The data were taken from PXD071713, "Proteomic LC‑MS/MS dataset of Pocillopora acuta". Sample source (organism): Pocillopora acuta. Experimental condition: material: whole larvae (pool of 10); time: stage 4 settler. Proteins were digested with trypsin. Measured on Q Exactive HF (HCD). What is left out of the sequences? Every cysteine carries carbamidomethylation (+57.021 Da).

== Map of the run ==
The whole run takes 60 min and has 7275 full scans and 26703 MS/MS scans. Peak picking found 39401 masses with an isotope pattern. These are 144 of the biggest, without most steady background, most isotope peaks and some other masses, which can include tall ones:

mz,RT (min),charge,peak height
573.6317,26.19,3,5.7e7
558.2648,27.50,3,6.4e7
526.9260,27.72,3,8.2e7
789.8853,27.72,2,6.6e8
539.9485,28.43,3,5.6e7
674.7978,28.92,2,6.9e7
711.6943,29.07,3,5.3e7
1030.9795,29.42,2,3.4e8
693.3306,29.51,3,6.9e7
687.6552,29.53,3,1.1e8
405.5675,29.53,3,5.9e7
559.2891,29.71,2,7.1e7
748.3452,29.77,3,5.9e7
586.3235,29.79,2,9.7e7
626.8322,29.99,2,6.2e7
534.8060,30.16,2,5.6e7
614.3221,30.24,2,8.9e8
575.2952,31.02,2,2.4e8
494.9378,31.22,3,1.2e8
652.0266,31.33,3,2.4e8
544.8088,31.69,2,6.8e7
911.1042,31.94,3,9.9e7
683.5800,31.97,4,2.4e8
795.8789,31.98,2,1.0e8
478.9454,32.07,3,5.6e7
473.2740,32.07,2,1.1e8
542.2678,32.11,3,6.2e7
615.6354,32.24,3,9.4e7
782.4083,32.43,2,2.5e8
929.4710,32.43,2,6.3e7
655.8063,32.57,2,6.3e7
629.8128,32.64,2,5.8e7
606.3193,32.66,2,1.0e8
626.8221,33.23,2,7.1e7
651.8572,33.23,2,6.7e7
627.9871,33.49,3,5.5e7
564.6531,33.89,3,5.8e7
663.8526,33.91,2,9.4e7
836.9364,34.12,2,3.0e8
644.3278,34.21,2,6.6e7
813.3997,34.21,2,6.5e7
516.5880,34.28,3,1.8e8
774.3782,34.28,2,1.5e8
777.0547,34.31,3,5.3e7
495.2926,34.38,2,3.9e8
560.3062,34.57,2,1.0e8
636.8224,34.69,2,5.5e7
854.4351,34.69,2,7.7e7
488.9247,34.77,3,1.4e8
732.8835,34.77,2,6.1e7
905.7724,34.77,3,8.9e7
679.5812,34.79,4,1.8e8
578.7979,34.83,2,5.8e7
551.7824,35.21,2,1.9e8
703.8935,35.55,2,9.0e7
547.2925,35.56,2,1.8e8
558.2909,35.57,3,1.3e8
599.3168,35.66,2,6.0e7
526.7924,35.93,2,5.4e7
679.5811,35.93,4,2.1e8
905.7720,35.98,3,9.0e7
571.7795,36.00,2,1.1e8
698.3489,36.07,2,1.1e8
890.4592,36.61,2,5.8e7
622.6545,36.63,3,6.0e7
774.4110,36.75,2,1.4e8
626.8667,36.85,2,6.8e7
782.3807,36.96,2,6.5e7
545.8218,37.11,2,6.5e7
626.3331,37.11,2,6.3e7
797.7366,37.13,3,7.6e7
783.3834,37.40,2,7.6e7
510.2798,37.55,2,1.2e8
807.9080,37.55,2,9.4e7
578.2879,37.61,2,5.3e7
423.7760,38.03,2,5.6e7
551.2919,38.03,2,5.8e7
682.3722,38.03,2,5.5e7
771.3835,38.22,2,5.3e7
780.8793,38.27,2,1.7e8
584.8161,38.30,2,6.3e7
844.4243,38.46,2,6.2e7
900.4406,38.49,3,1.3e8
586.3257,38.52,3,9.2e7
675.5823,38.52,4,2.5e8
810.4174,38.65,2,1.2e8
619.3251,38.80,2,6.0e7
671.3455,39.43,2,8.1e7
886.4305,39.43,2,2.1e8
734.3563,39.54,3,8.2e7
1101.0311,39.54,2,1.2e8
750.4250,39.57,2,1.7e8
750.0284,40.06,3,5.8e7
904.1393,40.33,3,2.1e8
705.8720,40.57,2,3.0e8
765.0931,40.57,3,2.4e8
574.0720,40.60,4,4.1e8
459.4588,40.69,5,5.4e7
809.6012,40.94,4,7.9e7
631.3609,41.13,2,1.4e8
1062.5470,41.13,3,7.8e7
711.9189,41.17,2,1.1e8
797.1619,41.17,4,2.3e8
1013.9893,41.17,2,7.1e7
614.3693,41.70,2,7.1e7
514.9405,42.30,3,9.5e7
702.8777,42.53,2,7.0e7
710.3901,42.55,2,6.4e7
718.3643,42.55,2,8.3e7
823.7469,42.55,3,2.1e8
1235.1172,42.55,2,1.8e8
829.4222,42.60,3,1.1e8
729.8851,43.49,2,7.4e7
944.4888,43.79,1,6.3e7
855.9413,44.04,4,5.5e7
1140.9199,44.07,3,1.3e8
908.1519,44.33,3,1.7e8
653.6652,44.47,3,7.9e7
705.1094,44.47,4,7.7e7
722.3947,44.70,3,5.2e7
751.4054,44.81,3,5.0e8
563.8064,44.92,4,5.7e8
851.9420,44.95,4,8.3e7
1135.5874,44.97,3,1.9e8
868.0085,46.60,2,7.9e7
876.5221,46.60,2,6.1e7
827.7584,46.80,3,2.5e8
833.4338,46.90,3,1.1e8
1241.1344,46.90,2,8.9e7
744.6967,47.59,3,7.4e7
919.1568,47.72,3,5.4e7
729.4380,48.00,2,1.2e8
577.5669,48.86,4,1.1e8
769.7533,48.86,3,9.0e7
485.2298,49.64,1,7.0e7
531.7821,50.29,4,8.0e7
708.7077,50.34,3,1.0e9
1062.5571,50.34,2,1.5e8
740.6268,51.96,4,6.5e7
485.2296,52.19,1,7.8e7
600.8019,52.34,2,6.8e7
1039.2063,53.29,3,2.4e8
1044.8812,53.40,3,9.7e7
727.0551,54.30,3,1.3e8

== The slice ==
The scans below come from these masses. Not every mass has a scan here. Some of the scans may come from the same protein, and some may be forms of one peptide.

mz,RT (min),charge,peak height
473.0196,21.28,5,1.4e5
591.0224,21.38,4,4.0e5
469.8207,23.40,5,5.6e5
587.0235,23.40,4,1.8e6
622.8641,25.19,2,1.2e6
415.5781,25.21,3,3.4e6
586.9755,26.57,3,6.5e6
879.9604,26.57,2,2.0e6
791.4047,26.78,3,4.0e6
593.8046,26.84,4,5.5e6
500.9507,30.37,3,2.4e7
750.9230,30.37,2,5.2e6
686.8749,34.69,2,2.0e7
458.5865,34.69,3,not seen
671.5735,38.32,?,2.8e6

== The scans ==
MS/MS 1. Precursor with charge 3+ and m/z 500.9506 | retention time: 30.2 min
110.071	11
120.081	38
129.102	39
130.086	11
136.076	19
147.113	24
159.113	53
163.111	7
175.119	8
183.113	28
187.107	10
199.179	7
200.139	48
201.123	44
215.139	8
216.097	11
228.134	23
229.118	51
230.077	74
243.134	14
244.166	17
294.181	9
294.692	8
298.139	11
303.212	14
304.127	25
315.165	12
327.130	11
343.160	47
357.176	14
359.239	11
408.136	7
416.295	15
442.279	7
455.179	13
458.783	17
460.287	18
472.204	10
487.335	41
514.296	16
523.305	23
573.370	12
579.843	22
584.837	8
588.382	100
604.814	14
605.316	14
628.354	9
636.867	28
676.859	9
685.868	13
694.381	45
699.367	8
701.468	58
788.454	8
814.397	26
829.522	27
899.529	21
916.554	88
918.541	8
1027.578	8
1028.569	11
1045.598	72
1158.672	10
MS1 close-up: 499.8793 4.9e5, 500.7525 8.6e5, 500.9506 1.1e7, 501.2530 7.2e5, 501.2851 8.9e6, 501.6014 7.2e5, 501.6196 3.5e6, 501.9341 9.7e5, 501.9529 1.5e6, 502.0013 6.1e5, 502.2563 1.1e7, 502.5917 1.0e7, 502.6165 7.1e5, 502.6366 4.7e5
Ion assignments:
y1 +K: 147.11
y2 +R: 303.21
y3 +L: 416.30
y4 +A: 487.34
y4(2+): 244.17
y5 +T: 588.38
y5(2+): 294.69
y6 +L: 701.47
y7 +Q: 829.52
y8 +S: 916.55
y8(2+): 458.78
y9 +E: 1045.60
y9(2+): 523.31
y10 +L: 1158.67
y10(2+): 579.84
y11(2+) +N: 636.87
y12(2+) +D: 694.38
b2 +ID: 229.12
b3 +N: 343.16
y1-H2O: 129.10
y1-NH3: 130.09
y3-NH3(2+): 200.14
y8-NH3: 899.53
y9-H2O: 1027.58
y9-NH3: 1028.57
y9-H2O(2+): 514.30
y11-NH3(2+): 628.35
y12-NH3(2+): 685.87
a2: 201.12
a3: 315.17
LT internal: 215.14
SQ internal: 216.10
NL internal: 228.13
DN internal: 230.08
LE internal: 243.13
NLE internal: 357.18
TALR internal: 442.28
DNLE internal: 472.20
What it could be:
1) IDNLESQLTALRK [confident, 99%]
From: Uncharacterized protein (pdam_00001018, A0A3M6T619, Pocillopora damicornis)

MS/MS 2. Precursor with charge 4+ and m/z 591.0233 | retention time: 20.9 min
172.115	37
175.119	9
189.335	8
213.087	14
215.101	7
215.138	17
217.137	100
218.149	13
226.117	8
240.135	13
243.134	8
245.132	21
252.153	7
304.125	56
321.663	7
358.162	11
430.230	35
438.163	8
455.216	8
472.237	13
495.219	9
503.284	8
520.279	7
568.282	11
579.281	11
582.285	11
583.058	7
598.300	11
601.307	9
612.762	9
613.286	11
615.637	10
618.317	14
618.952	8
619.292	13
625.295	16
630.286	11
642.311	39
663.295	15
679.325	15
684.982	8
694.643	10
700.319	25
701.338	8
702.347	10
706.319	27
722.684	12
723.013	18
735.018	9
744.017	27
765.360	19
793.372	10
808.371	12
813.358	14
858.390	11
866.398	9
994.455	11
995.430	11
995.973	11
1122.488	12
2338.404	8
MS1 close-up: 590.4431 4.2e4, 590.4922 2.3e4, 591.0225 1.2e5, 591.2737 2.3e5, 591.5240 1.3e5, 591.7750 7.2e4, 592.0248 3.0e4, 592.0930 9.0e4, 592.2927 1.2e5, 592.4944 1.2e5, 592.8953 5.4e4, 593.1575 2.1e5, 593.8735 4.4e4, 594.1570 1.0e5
Ion assignments:
y4: 503.28
y4(2+): 252.15
y5 +D: 618.32
y6 +M[Oxidation]: 765.36
y9 +DEL: 1122.49
y10(2+) +H: 630.29
y13(2+) +NEI: 808.37
y16(2+) +DEK: 994.46
y16(3+): 663.30
y17(3+) +E: 706.32
y18(3+) +L: 744.02
b2 +ML: 245.13
b8(2+): 495.22
a2: 217.14
LED internal: 358.16
What it could be:
1) MLEDEKNEIHDELM[Oxidation]DNNKK [confident, 99%]
From: Uncharacterized protein (pdam_00001018, A0A3M6T619, Pocillopora damicornis)

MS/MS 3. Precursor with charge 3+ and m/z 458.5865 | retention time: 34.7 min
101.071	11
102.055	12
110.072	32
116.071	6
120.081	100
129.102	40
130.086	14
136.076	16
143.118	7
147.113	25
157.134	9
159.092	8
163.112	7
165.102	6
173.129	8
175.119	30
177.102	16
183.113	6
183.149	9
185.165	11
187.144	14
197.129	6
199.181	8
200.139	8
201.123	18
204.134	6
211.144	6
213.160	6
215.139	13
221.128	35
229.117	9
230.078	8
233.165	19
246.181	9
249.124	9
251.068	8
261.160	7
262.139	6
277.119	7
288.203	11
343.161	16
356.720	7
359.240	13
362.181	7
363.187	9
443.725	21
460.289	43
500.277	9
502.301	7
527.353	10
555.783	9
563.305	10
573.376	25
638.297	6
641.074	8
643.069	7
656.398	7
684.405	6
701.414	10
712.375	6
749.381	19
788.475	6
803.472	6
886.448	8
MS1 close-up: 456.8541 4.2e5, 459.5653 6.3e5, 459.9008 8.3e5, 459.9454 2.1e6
Ion assignments:
y1 +R: 175.12
y2 +L: 288.20
y3 +A: 359.24
y4 +T: 460.29
y5 +L: 573.38
b2 +ID: 229.12
b3 +N: 343.16
y6-NH3: 684.41
a2: 201.12
imm. Q: 101.07
imm. E: 102.06
What it could be:
1) IDNLESQLTALR with an M+1 precursor [confident, 99%]
From: Uncharacterized protein (pdam_00001018, A0A3M6T619, Pocillopora damicornis)

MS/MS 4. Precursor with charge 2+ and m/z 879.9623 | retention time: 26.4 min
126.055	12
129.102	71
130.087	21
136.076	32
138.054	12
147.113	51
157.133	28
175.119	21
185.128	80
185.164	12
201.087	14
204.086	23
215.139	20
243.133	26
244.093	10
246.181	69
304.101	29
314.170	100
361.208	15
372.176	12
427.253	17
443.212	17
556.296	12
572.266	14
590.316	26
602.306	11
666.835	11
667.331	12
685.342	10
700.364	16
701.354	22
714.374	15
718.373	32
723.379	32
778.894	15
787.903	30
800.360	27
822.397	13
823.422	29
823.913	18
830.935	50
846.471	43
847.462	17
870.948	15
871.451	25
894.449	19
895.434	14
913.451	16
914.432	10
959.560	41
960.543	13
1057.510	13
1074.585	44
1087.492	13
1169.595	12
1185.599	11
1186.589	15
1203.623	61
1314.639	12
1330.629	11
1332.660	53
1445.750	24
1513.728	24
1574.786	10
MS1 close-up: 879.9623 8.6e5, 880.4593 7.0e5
Ion assignments:
y1 +K: 147.11
y2 +V: 246.18
y3 +D: 361.21
y5 +TQ: 590.32
y6 +Q: 718.37
y7 +K: 846.47
y8 +L: 959.56
y9 +D: 1074.59
y10 +E: 1203.62
y10(2+): 602.31
y11 +E: 1332.66
y11(2+): 666.84
y12 +L: 1445.75
y12(2+): 723.38
y13 +E: 1574.79
y13(2+): 787.90
y14(2+) +A: 823.42
b2 +LA: 185.13
b3 +E: 314.17
b4 +L: 427.25
b5 +E: 556.30
b6 +E: 685.34
b7 +D: 800.36
b8 +L: 913.45
b10 +KQ: 1169.60
b13 +TQD: 1513.73
y1-H2O: 129.10
y1-NH3: 130.09
y6-H2O: 700.36
y6-NH3: 701.35
y10-H2O: 1185.60
y10-NH3: 1186.59
y11-H2O: 1314.64
y12-H2O(2+): 714.37
y13-H2O(2+): 778.89
b6-H2O: 667.33
b8-H2O: 895.43
a2: 157.13
p-H2O(2+): 870.95
p-NH3(2+): 871.45
AE internal: 201.09
EL-CO internal: 215.14
EL internal: 243.13
QD internal: 244.09
ELE internal: 372.18
AELE internal: 443.21
What it could be:
1) LAELEEDLKQTQDVK [confident, 99%]
From: Uncharacterized protein (pdam_00001018, A0A3M6T619, Pocillopora damicornis)

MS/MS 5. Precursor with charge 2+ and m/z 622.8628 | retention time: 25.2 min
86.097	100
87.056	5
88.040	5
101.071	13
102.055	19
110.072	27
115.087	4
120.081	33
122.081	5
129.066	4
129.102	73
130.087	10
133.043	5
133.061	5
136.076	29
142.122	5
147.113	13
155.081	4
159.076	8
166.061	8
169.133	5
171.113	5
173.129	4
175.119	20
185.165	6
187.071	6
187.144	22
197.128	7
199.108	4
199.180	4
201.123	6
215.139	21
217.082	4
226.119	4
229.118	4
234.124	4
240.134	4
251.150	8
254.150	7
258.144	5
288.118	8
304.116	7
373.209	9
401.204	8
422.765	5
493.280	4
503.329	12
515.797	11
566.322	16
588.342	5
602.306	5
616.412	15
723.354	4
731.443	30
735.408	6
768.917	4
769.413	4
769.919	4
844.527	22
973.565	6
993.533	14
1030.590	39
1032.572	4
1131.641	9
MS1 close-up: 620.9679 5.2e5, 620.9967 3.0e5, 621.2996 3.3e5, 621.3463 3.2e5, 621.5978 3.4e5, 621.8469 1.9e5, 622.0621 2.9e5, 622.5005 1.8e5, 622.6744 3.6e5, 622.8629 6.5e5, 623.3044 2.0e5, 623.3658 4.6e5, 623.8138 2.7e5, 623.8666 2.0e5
Ion assignments:
y1 +R: 175.12
y4 +TVK: 503.33
y5 +I: 616.41
y6 +D: 731.44
y7 +I: 844.53
y7(2+): 422.77
y8 +E: 973.57
y9 +G: 1030.59
y9(2+): 515.80
y10 +T: 1131.64
y10(2+): 566.32
b2 +LT: 215.14
b4 +GE: 401.20
b2-H2O: 197.13
b3-H2O: 254.15
a2: 187.14
a4: 373.21
TG internal: 159.08
TV-CO internal: 173.13
GE internal: 187.07
TV internal: 201.12
ID internal: 229.12
TGE internal: 288.12
imm. L/I: 86.10
imm. D: 88.04
imm. E: 102.06
What it could be:
1) LTGEIDITVKR [confident, 99%]
From: Uncharacterized protein (pdam_00001018, A0A3M6T619, Pocillopora damicornis)

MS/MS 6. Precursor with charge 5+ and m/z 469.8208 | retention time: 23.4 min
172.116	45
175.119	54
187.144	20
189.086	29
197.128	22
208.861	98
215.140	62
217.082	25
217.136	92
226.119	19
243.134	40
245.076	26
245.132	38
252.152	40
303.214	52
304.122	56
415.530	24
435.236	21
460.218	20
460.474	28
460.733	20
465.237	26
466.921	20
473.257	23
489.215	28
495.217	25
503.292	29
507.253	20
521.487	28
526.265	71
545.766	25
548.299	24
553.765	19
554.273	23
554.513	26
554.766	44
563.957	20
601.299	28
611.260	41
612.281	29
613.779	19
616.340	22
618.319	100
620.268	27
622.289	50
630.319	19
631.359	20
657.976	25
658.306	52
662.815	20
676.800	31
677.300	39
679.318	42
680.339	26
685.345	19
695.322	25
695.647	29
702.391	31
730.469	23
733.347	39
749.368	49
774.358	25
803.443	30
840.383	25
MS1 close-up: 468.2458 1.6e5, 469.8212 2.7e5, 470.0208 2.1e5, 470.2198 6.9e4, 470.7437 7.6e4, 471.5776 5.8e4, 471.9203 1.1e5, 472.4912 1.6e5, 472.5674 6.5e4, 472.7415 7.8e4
Compared with scan 2, the neutral mass is about 16.00 Da lighter. Shared peaks include that scan's b2, b8(2+), y4, y4(2+) and y5. Shifted by that mass, divided by the ion's charge: scan 2's y6 to 749.37, y10(2+) to 622.29, y16(3+) to 657.98.
Ion assignments:
y4: 503.29
y4(2+): 252.15
y5 +D: 618.32
y6 +M: 749.37
y9(2+) +DEL: 553.77
y10(2+) +H: 622.29
y16(3+): 657.98
b2 +ML: 245.13
b8(2+): 495.22
y5-NH3: 601.30
y10-NH3(2+): 613.78
a2: 217.14
y16(3+)+i: 658.31
What it could be:
1) MLEDEKNEIHDELMDNNKK [probable, 90%]
From: Uncharacterized protein (pdam_00001018, A0A3M6T619, Pocillopora damicornis)

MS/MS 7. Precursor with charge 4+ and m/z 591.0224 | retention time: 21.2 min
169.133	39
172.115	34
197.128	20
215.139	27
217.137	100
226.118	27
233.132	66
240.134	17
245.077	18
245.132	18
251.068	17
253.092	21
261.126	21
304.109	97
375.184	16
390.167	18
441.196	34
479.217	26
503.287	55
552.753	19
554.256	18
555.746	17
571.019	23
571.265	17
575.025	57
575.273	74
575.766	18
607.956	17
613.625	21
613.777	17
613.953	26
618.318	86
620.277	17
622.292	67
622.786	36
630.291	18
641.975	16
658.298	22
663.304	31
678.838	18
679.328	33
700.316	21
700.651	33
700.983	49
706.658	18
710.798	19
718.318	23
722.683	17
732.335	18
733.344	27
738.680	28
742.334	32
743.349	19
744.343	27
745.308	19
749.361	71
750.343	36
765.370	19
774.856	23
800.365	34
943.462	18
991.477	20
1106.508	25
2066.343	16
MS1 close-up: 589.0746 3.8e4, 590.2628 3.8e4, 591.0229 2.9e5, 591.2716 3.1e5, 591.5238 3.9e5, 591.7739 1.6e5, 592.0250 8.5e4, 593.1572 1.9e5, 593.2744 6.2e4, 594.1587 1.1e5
Against scan 6, this peptide measures about 15.99 Da heavier. Recurring here: scan 6's y4, y5, y6 and y10(2+). Moved by the same mass: scan 6's b2 to 261.13.
Ion assignments:
y4: 503.29
y5 +D: 618.32
y6 +M: 749.36
y6(2+): 375.18
y8 +EL: 991.48
y9 +D: 1106.51
y10(2+) +H: 622.29
y11(2+) +I: 678.84
y12(2+) +E: 743.35
y13(2+) +N: 800.37
y17(3+): 700.98
y18(3+) +L: 738.68
b2 +M[Oxidation]L: 261.13
b3 +E: 390.17
b15(3+): 620.28
y6-NH3: 732.34
y10-NH3(2+): 613.78
b2-CH4SO: 197.13
b4-CH4SO: 441.20
b6-NH3: 745.31
a2: 233.13
p-CH4SO(4+): 575.03
p-CH4SO(4+)+i: 575.27
What it could be:
1) M[Oxidation]LEDEKNEIHDELMDNNKK [confident, 99%]
From: Uncharacterized protein (pdam_00001018, A0A3M6T619, Pocillopora damicornis)

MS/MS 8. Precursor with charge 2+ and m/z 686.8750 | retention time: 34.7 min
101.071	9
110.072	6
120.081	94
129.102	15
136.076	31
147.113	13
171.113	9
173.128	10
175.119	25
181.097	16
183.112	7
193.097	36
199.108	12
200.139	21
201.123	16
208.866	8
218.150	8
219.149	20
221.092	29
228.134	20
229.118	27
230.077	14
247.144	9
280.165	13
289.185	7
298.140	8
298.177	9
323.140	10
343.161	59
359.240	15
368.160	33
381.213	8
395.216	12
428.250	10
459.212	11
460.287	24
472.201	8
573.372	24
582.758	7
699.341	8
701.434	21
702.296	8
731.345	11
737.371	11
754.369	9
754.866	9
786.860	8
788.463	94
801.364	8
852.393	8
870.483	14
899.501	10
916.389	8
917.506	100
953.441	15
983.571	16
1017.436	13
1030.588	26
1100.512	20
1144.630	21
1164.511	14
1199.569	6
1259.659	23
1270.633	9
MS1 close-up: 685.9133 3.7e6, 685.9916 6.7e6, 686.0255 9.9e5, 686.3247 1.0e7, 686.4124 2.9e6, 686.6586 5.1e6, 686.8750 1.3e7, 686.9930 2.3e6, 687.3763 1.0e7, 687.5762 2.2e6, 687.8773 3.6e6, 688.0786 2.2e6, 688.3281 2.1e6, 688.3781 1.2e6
Against scan 1, the neutral mass is about 128.09 Da lighter. Recurring here: scan 1's b2 and b3. Shifted by that mass: that scan's y2 to 175.12 (y1 here), y4 to 359.24 (y3 here), y5 to 460.29 (y4 here), y6 to 573.37 (y5 here), y7 to 701.43 (y6 here).
Ion assignments:
y1 +R: 175.12
y3 +AL: 359.24
y4 +T: 460.29
y5 +L: 573.37
y6 +Q: 701.43
y7 +S: 788.46
y8 +E: 917.51
y9 +L: 1030.59
y10 +N: 1144.63
y11 +D: 1259.66
b2 +ID: 229.12
b3 +N: 343.16
y8-H2O: 899.50
a2: 201.12
NL-CO internal: 200.14
NL internal: 228.13
DN internal: 230.08
DNLE internal: 472.20
imm. Q: 101.07
What it could be:
1) IDNLESQLTALR [confident, 99%]
From: Uncharacterized protein (pdam_00001018, A0A3M6T619, Pocillopora damicornis)
Further peaks fit a co-eluting peptide: GYFVQPTVFTDVQDHM[Oxidation]R (3+, m/z 685.99): b2 221.09, b3 368.16, y3 459.21, y5 702.30, y6 801.36, y7 916.39, y8 1017.44, y9 1164.51

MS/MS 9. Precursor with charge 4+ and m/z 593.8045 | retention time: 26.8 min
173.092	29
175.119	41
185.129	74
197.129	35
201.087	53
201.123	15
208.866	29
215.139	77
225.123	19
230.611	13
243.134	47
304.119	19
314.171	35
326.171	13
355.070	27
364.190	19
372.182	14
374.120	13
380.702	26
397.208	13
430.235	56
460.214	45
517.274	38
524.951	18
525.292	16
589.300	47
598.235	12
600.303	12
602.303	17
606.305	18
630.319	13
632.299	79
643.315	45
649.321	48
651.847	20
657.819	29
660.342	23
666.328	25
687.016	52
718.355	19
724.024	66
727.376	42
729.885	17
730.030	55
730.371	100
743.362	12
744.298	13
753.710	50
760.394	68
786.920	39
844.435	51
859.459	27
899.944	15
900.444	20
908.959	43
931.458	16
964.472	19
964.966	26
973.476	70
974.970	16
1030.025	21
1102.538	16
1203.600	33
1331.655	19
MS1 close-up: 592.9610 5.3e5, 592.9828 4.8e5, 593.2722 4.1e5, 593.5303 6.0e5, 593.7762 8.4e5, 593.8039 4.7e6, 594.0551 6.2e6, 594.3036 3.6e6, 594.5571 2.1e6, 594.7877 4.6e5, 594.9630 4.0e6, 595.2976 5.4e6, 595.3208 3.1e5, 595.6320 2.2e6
Relative to scan 4, the neutral mass is about 613.28 Da heavier. Shared peaks include that scan's b2 and b3. Shifted by that mass, divided by the ion's charge: that scan's y1 to 760.39 (y6 here), y2 to 859.46 (y7 here), y5 to 1203.60 (y10 here), y6 to 1331.66 (y11 here), y10(2+) to 908.96 (y15(2+) here).
Ion assignments:
y1 +R: 175.12
y4 +NVE: 517.27
y5 +D: 632.30
y6 +K: 760.39
y6(2+): 380.70
y7 +V: 859.46
y7(2+): 430.24
y9 +QD: 1102.54
y10 +T: 1203.60
y10(2+): 602.30
y11 +Q: 1331.66
y11(2+): 666.33
y12(2+) +K: 730.37
y13(2+) +L: 786.92
y13(3+): 524.95
y14(2+) +D: 844.44
y15(2+) +E: 908.96
y15(3+): 606.31
y16(2+) +E: 973.48
y16(3+): 649.32
y17(2+) +L: 1030.03
y17(3+): 687.02
y18(3+) +E: 730.03
y19(3+) +A: 753.71
b2 +LA: 185.13
b3 +E: 314.17
y6-NH3: 743.36
y11-NH3(2+): 657.82
y15-H2O(2+): 899.94
y15-NH3(2+): 900.44
y16-H2O(2+): 964.47
y16-NH3(2+): 964.97
p-H2O(4+): 589.30
AE-CO internal: 173.09
AE internal: 201.09
EL-CO internal: 215.14
EL-H2O internal: 225.12
EL internal: 243.13
EED internal: 374.12
What it could be:
1) LAELEEDLKQTQDVKDNVER [confident, 99%]
From: Uncharacterized protein (pdam_00001018, A0A3M6T619, Pocillopora damicornis)

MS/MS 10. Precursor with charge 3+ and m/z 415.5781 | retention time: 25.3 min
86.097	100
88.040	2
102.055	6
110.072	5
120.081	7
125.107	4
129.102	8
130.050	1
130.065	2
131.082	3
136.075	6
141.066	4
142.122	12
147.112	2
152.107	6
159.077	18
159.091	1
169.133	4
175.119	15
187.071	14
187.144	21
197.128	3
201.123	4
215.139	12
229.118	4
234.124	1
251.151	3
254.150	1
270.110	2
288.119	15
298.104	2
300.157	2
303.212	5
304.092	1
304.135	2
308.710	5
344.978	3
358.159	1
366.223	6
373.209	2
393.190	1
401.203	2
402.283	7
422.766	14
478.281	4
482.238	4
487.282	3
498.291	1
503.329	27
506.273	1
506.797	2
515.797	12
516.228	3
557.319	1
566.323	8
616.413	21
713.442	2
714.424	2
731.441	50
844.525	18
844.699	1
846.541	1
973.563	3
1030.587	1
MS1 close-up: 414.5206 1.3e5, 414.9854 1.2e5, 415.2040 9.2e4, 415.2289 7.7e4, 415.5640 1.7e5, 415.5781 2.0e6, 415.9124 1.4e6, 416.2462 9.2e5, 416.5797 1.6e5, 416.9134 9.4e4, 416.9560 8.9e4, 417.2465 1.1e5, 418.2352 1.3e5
Same neutral mass as scan 5, at another charge and at about the same time. Shared peaks include scan 5's y5, y6, y7, y7(2+), y8, y9, y9(2+) and y10(2+).
Ion assignments:
y1 +R: 175.12
y2 +K: 303.21
y3 +V: 402.28
y4 +T: 503.33
y5 +I: 616.41
y5(2+): 308.71
y6 +D: 731.44
y6(2+): 366.22
y7 +I: 844.53
y7(2+): 422.77
y8 +E: 973.56
y8(2+): 487.28
y9 +G: 1030.59
y9(2+): 515.80
y10(2+) +T: 566.32
b2 +LT: 215.14
b4 +GE: 401.20
y8-H2O(2+): 478.28
y9-H2O(2+): 506.80
y10-H2O(2+): 557.32
b2-H2O: 197.13
b3-H2O: 254.15
a2: 187.14
a4: 373.21
TG-CO internal: 131.08
TG-H2O internal: 141.07
TG internal: 159.08
GE internal: 187.07
TV internal: 201.12
ID internal: 229.12
TGE-H2O internal: 270.11
TGE internal: 288.12
GEI internal: 300.16
EID internal: 358.16
imm. L/I: 86.10
imm. D: 88.04
imm. E: 102.06
What it could be:
1) LTGEIDITVKR [confident, 99%]
From: Uncharacterized protein (pdam_00001018, A0A3M6T619, Pocillopora damicornis)

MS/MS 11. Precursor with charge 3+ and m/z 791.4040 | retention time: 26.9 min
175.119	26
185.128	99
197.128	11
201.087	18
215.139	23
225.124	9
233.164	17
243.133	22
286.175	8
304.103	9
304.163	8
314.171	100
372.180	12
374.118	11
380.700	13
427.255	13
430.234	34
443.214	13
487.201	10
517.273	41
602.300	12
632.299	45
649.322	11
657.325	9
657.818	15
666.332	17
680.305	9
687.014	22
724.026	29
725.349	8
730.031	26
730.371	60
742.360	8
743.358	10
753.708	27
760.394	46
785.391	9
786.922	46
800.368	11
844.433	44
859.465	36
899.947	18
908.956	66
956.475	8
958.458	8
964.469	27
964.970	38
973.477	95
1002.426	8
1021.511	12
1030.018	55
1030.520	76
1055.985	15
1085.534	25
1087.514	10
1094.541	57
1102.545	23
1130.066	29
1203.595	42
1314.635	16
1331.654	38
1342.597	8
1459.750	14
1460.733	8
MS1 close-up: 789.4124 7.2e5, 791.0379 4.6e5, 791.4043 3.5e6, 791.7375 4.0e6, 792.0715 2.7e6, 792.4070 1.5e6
The same neutral mass as scan 9, in a different charge state and at about the same time. Recurring here: scan 9's y13(2+), y14(2+), y15(2+), y16(2+), y17(2+), y17(3+), y18(3+) and y19(3+).
Ion assignments:
y1 +R: 175.12
y2 +E: 304.16
y4 +NV: 517.27
y5 +D: 632.30
y6 +K: 760.39
y6(2+): 380.70
y7 +V: 859.47
y7(2+): 430.23
y9 +QD: 1102.55
y10 +T: 1203.60
y10(2+): 602.30
y11 +Q: 1331.65
y11(2+): 666.33
y12 +K: 1459.75
y12(2+): 730.37
y13(2+) +L: 786.92
y14(2+) +D: 844.43
y15(2+) +E: 908.96
y16(2+) +E: 973.48
y17(2+) +L: 1030.02
y17(3+): 687.01
y18(2+) +E: 1094.54
y18(3+): 730.03
y19(2+) +A: 1130.07
y19(3+): 753.71
b2 +LA: 185.13
b3 +E: 314.17
b4 +L: 427.26
b7 +EED: 800.37
y8-H2O: 956.48
y11-NH3: 1314.64
y11-H2O(2+): 657.33
y11-NH3(2+): 657.82
y15-H2O(2+): 899.95
y16-H2O(2+): 964.47
y16-NH3(2+): 964.97
y17-NH3(2+): 1021.51
a3: 286.18
p-H2O(3+): 785.39
AE internal: 201.09
EL-CO internal: 215.14
EL-H2O internal: 225.12
EL internal: 243.13
ELE internal: 372.18
EED internal: 374.12
AELE internal: 443.21
LEED internal: 487.20
y17(2+)+i: 1030.52
What it could be:
1) LAELEEDLKQTQDVKDNVER [confident, 99%]
From: Uncharacterized protein (pdam_00001018, A0A3M6T619, Pocillopora damicornis)

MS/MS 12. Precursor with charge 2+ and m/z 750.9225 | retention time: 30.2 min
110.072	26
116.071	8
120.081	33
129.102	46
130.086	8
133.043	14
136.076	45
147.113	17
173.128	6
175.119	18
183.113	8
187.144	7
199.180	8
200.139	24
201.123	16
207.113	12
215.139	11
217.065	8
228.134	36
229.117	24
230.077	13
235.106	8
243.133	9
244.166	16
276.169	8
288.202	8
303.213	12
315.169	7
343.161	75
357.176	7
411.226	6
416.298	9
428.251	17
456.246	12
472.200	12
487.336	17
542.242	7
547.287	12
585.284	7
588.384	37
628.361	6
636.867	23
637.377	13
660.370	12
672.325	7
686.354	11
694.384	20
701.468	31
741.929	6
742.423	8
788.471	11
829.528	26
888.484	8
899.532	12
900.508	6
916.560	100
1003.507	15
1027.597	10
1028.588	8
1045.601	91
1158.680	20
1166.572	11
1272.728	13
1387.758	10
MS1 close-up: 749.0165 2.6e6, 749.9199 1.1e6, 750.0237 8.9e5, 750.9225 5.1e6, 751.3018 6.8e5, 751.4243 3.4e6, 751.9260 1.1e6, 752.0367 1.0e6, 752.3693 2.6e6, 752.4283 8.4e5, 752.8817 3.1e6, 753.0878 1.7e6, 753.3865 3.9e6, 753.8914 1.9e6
The same neutral mass as scan 1, at another charge and at about the same time. The peaks in common include that scan's y5, y6, y7, y8, y9, y10, y11(2+) and y12(2+).
Ion assignments:
y1 +K: 147.11
y2 +R: 303.21
y3 +L: 416.30
y4 +A: 487.34
y5 +T: 588.38
y6 +L: 701.47
y7 +Q: 829.53
y8 +S: 916.56
y9 +E: 1045.60
y10 +L: 1158.68
y11 +N: 1272.73
y11(2+): 636.87
y12 +D: 1387.76
y12(2+): 694.38
b2 +ID: 229.12
b3 +N: 343.16
b4 +L: 456.25
b5 +E: 585.28
b6 +S: 672.33
y1-H2O: 129.10
y1-NH3: 130.09
y8-NH3: 899.53
y9-H2O: 1027.60
y11-NH3(2+): 628.36
a2: 201.12
a3: 315.17
a4: 428.25
LT-CO internal: 187.14
NL-CO internal: 200.14
LT internal: 215.14
NL internal: 228.13
DN internal: 230.08
LE internal: 243.13
NLE internal: 357.18
What it could be:
1) IDNLESQLTALRK [confident, 99%]
From: Uncharacterized protein (pdam_00001018, A0A3M6T619, Pocillopora damicornis)

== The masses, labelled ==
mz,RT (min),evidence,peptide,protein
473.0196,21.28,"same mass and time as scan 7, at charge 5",M[Oxidation]LEDEKNEIHDELMDNNKK,Uncharacterized protein (A0A3M6T619)
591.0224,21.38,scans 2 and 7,MLEDEKNEIHDELM[Oxidation]DNNKK,Uncharacterized protein (A0A3M6T619)
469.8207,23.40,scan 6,MLEDEKNEIHDELMDNNKK,Uncharacterized protein (A0A3M6T619)
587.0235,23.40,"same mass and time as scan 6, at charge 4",MLEDEKNEIHDELMDNNKK,Uncharacterized protein (A0A3M6T619)
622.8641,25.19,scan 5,LTGEIDITVKR,Uncharacterized protein (A0A3M6T619)
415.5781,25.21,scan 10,LTGEIDITVKR,Uncharacterized protein (A0A3M6T619)
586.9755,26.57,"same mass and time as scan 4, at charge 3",LAELEEDLKQTQDVK,Uncharacterized protein (A0A3M6T619)
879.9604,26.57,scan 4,LAELEEDLKQTQDVK,Uncharacterized protein (A0A3M6T619)
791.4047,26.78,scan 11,LAELEEDLKQTQDVKDNVER,Uncharacterized protein (A0A3M6T619)
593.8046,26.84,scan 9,LAELEEDLKQTQDVKDNVER,Uncharacterized protein (A0A3M6T619)
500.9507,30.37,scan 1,IDNLESQLTALRK,Uncharacterized protein (A0A3M6T619)
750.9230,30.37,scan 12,IDNLESQLTALRK,Uncharacterized protein (A0A3M6T619)
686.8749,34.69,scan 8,IDNLESQLTALR,Uncharacterized protein (A0A3M6T619)
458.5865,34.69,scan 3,IDNLESQLTALR with an M+1 precursor,Uncharacterized protein (A0A3M6T619)
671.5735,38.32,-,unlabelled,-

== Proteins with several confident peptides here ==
- Scans 1, 2, 3, 4, 5, 6, 7, 8, 9, 10, 11 and 12: 6 peptides of Uncharacterized protein (pdam_00001018, A0A3M6T619, Pocillopora damicornis). These scans cover residues 597-635, 787-797 and 936-948 of its 2782 residues.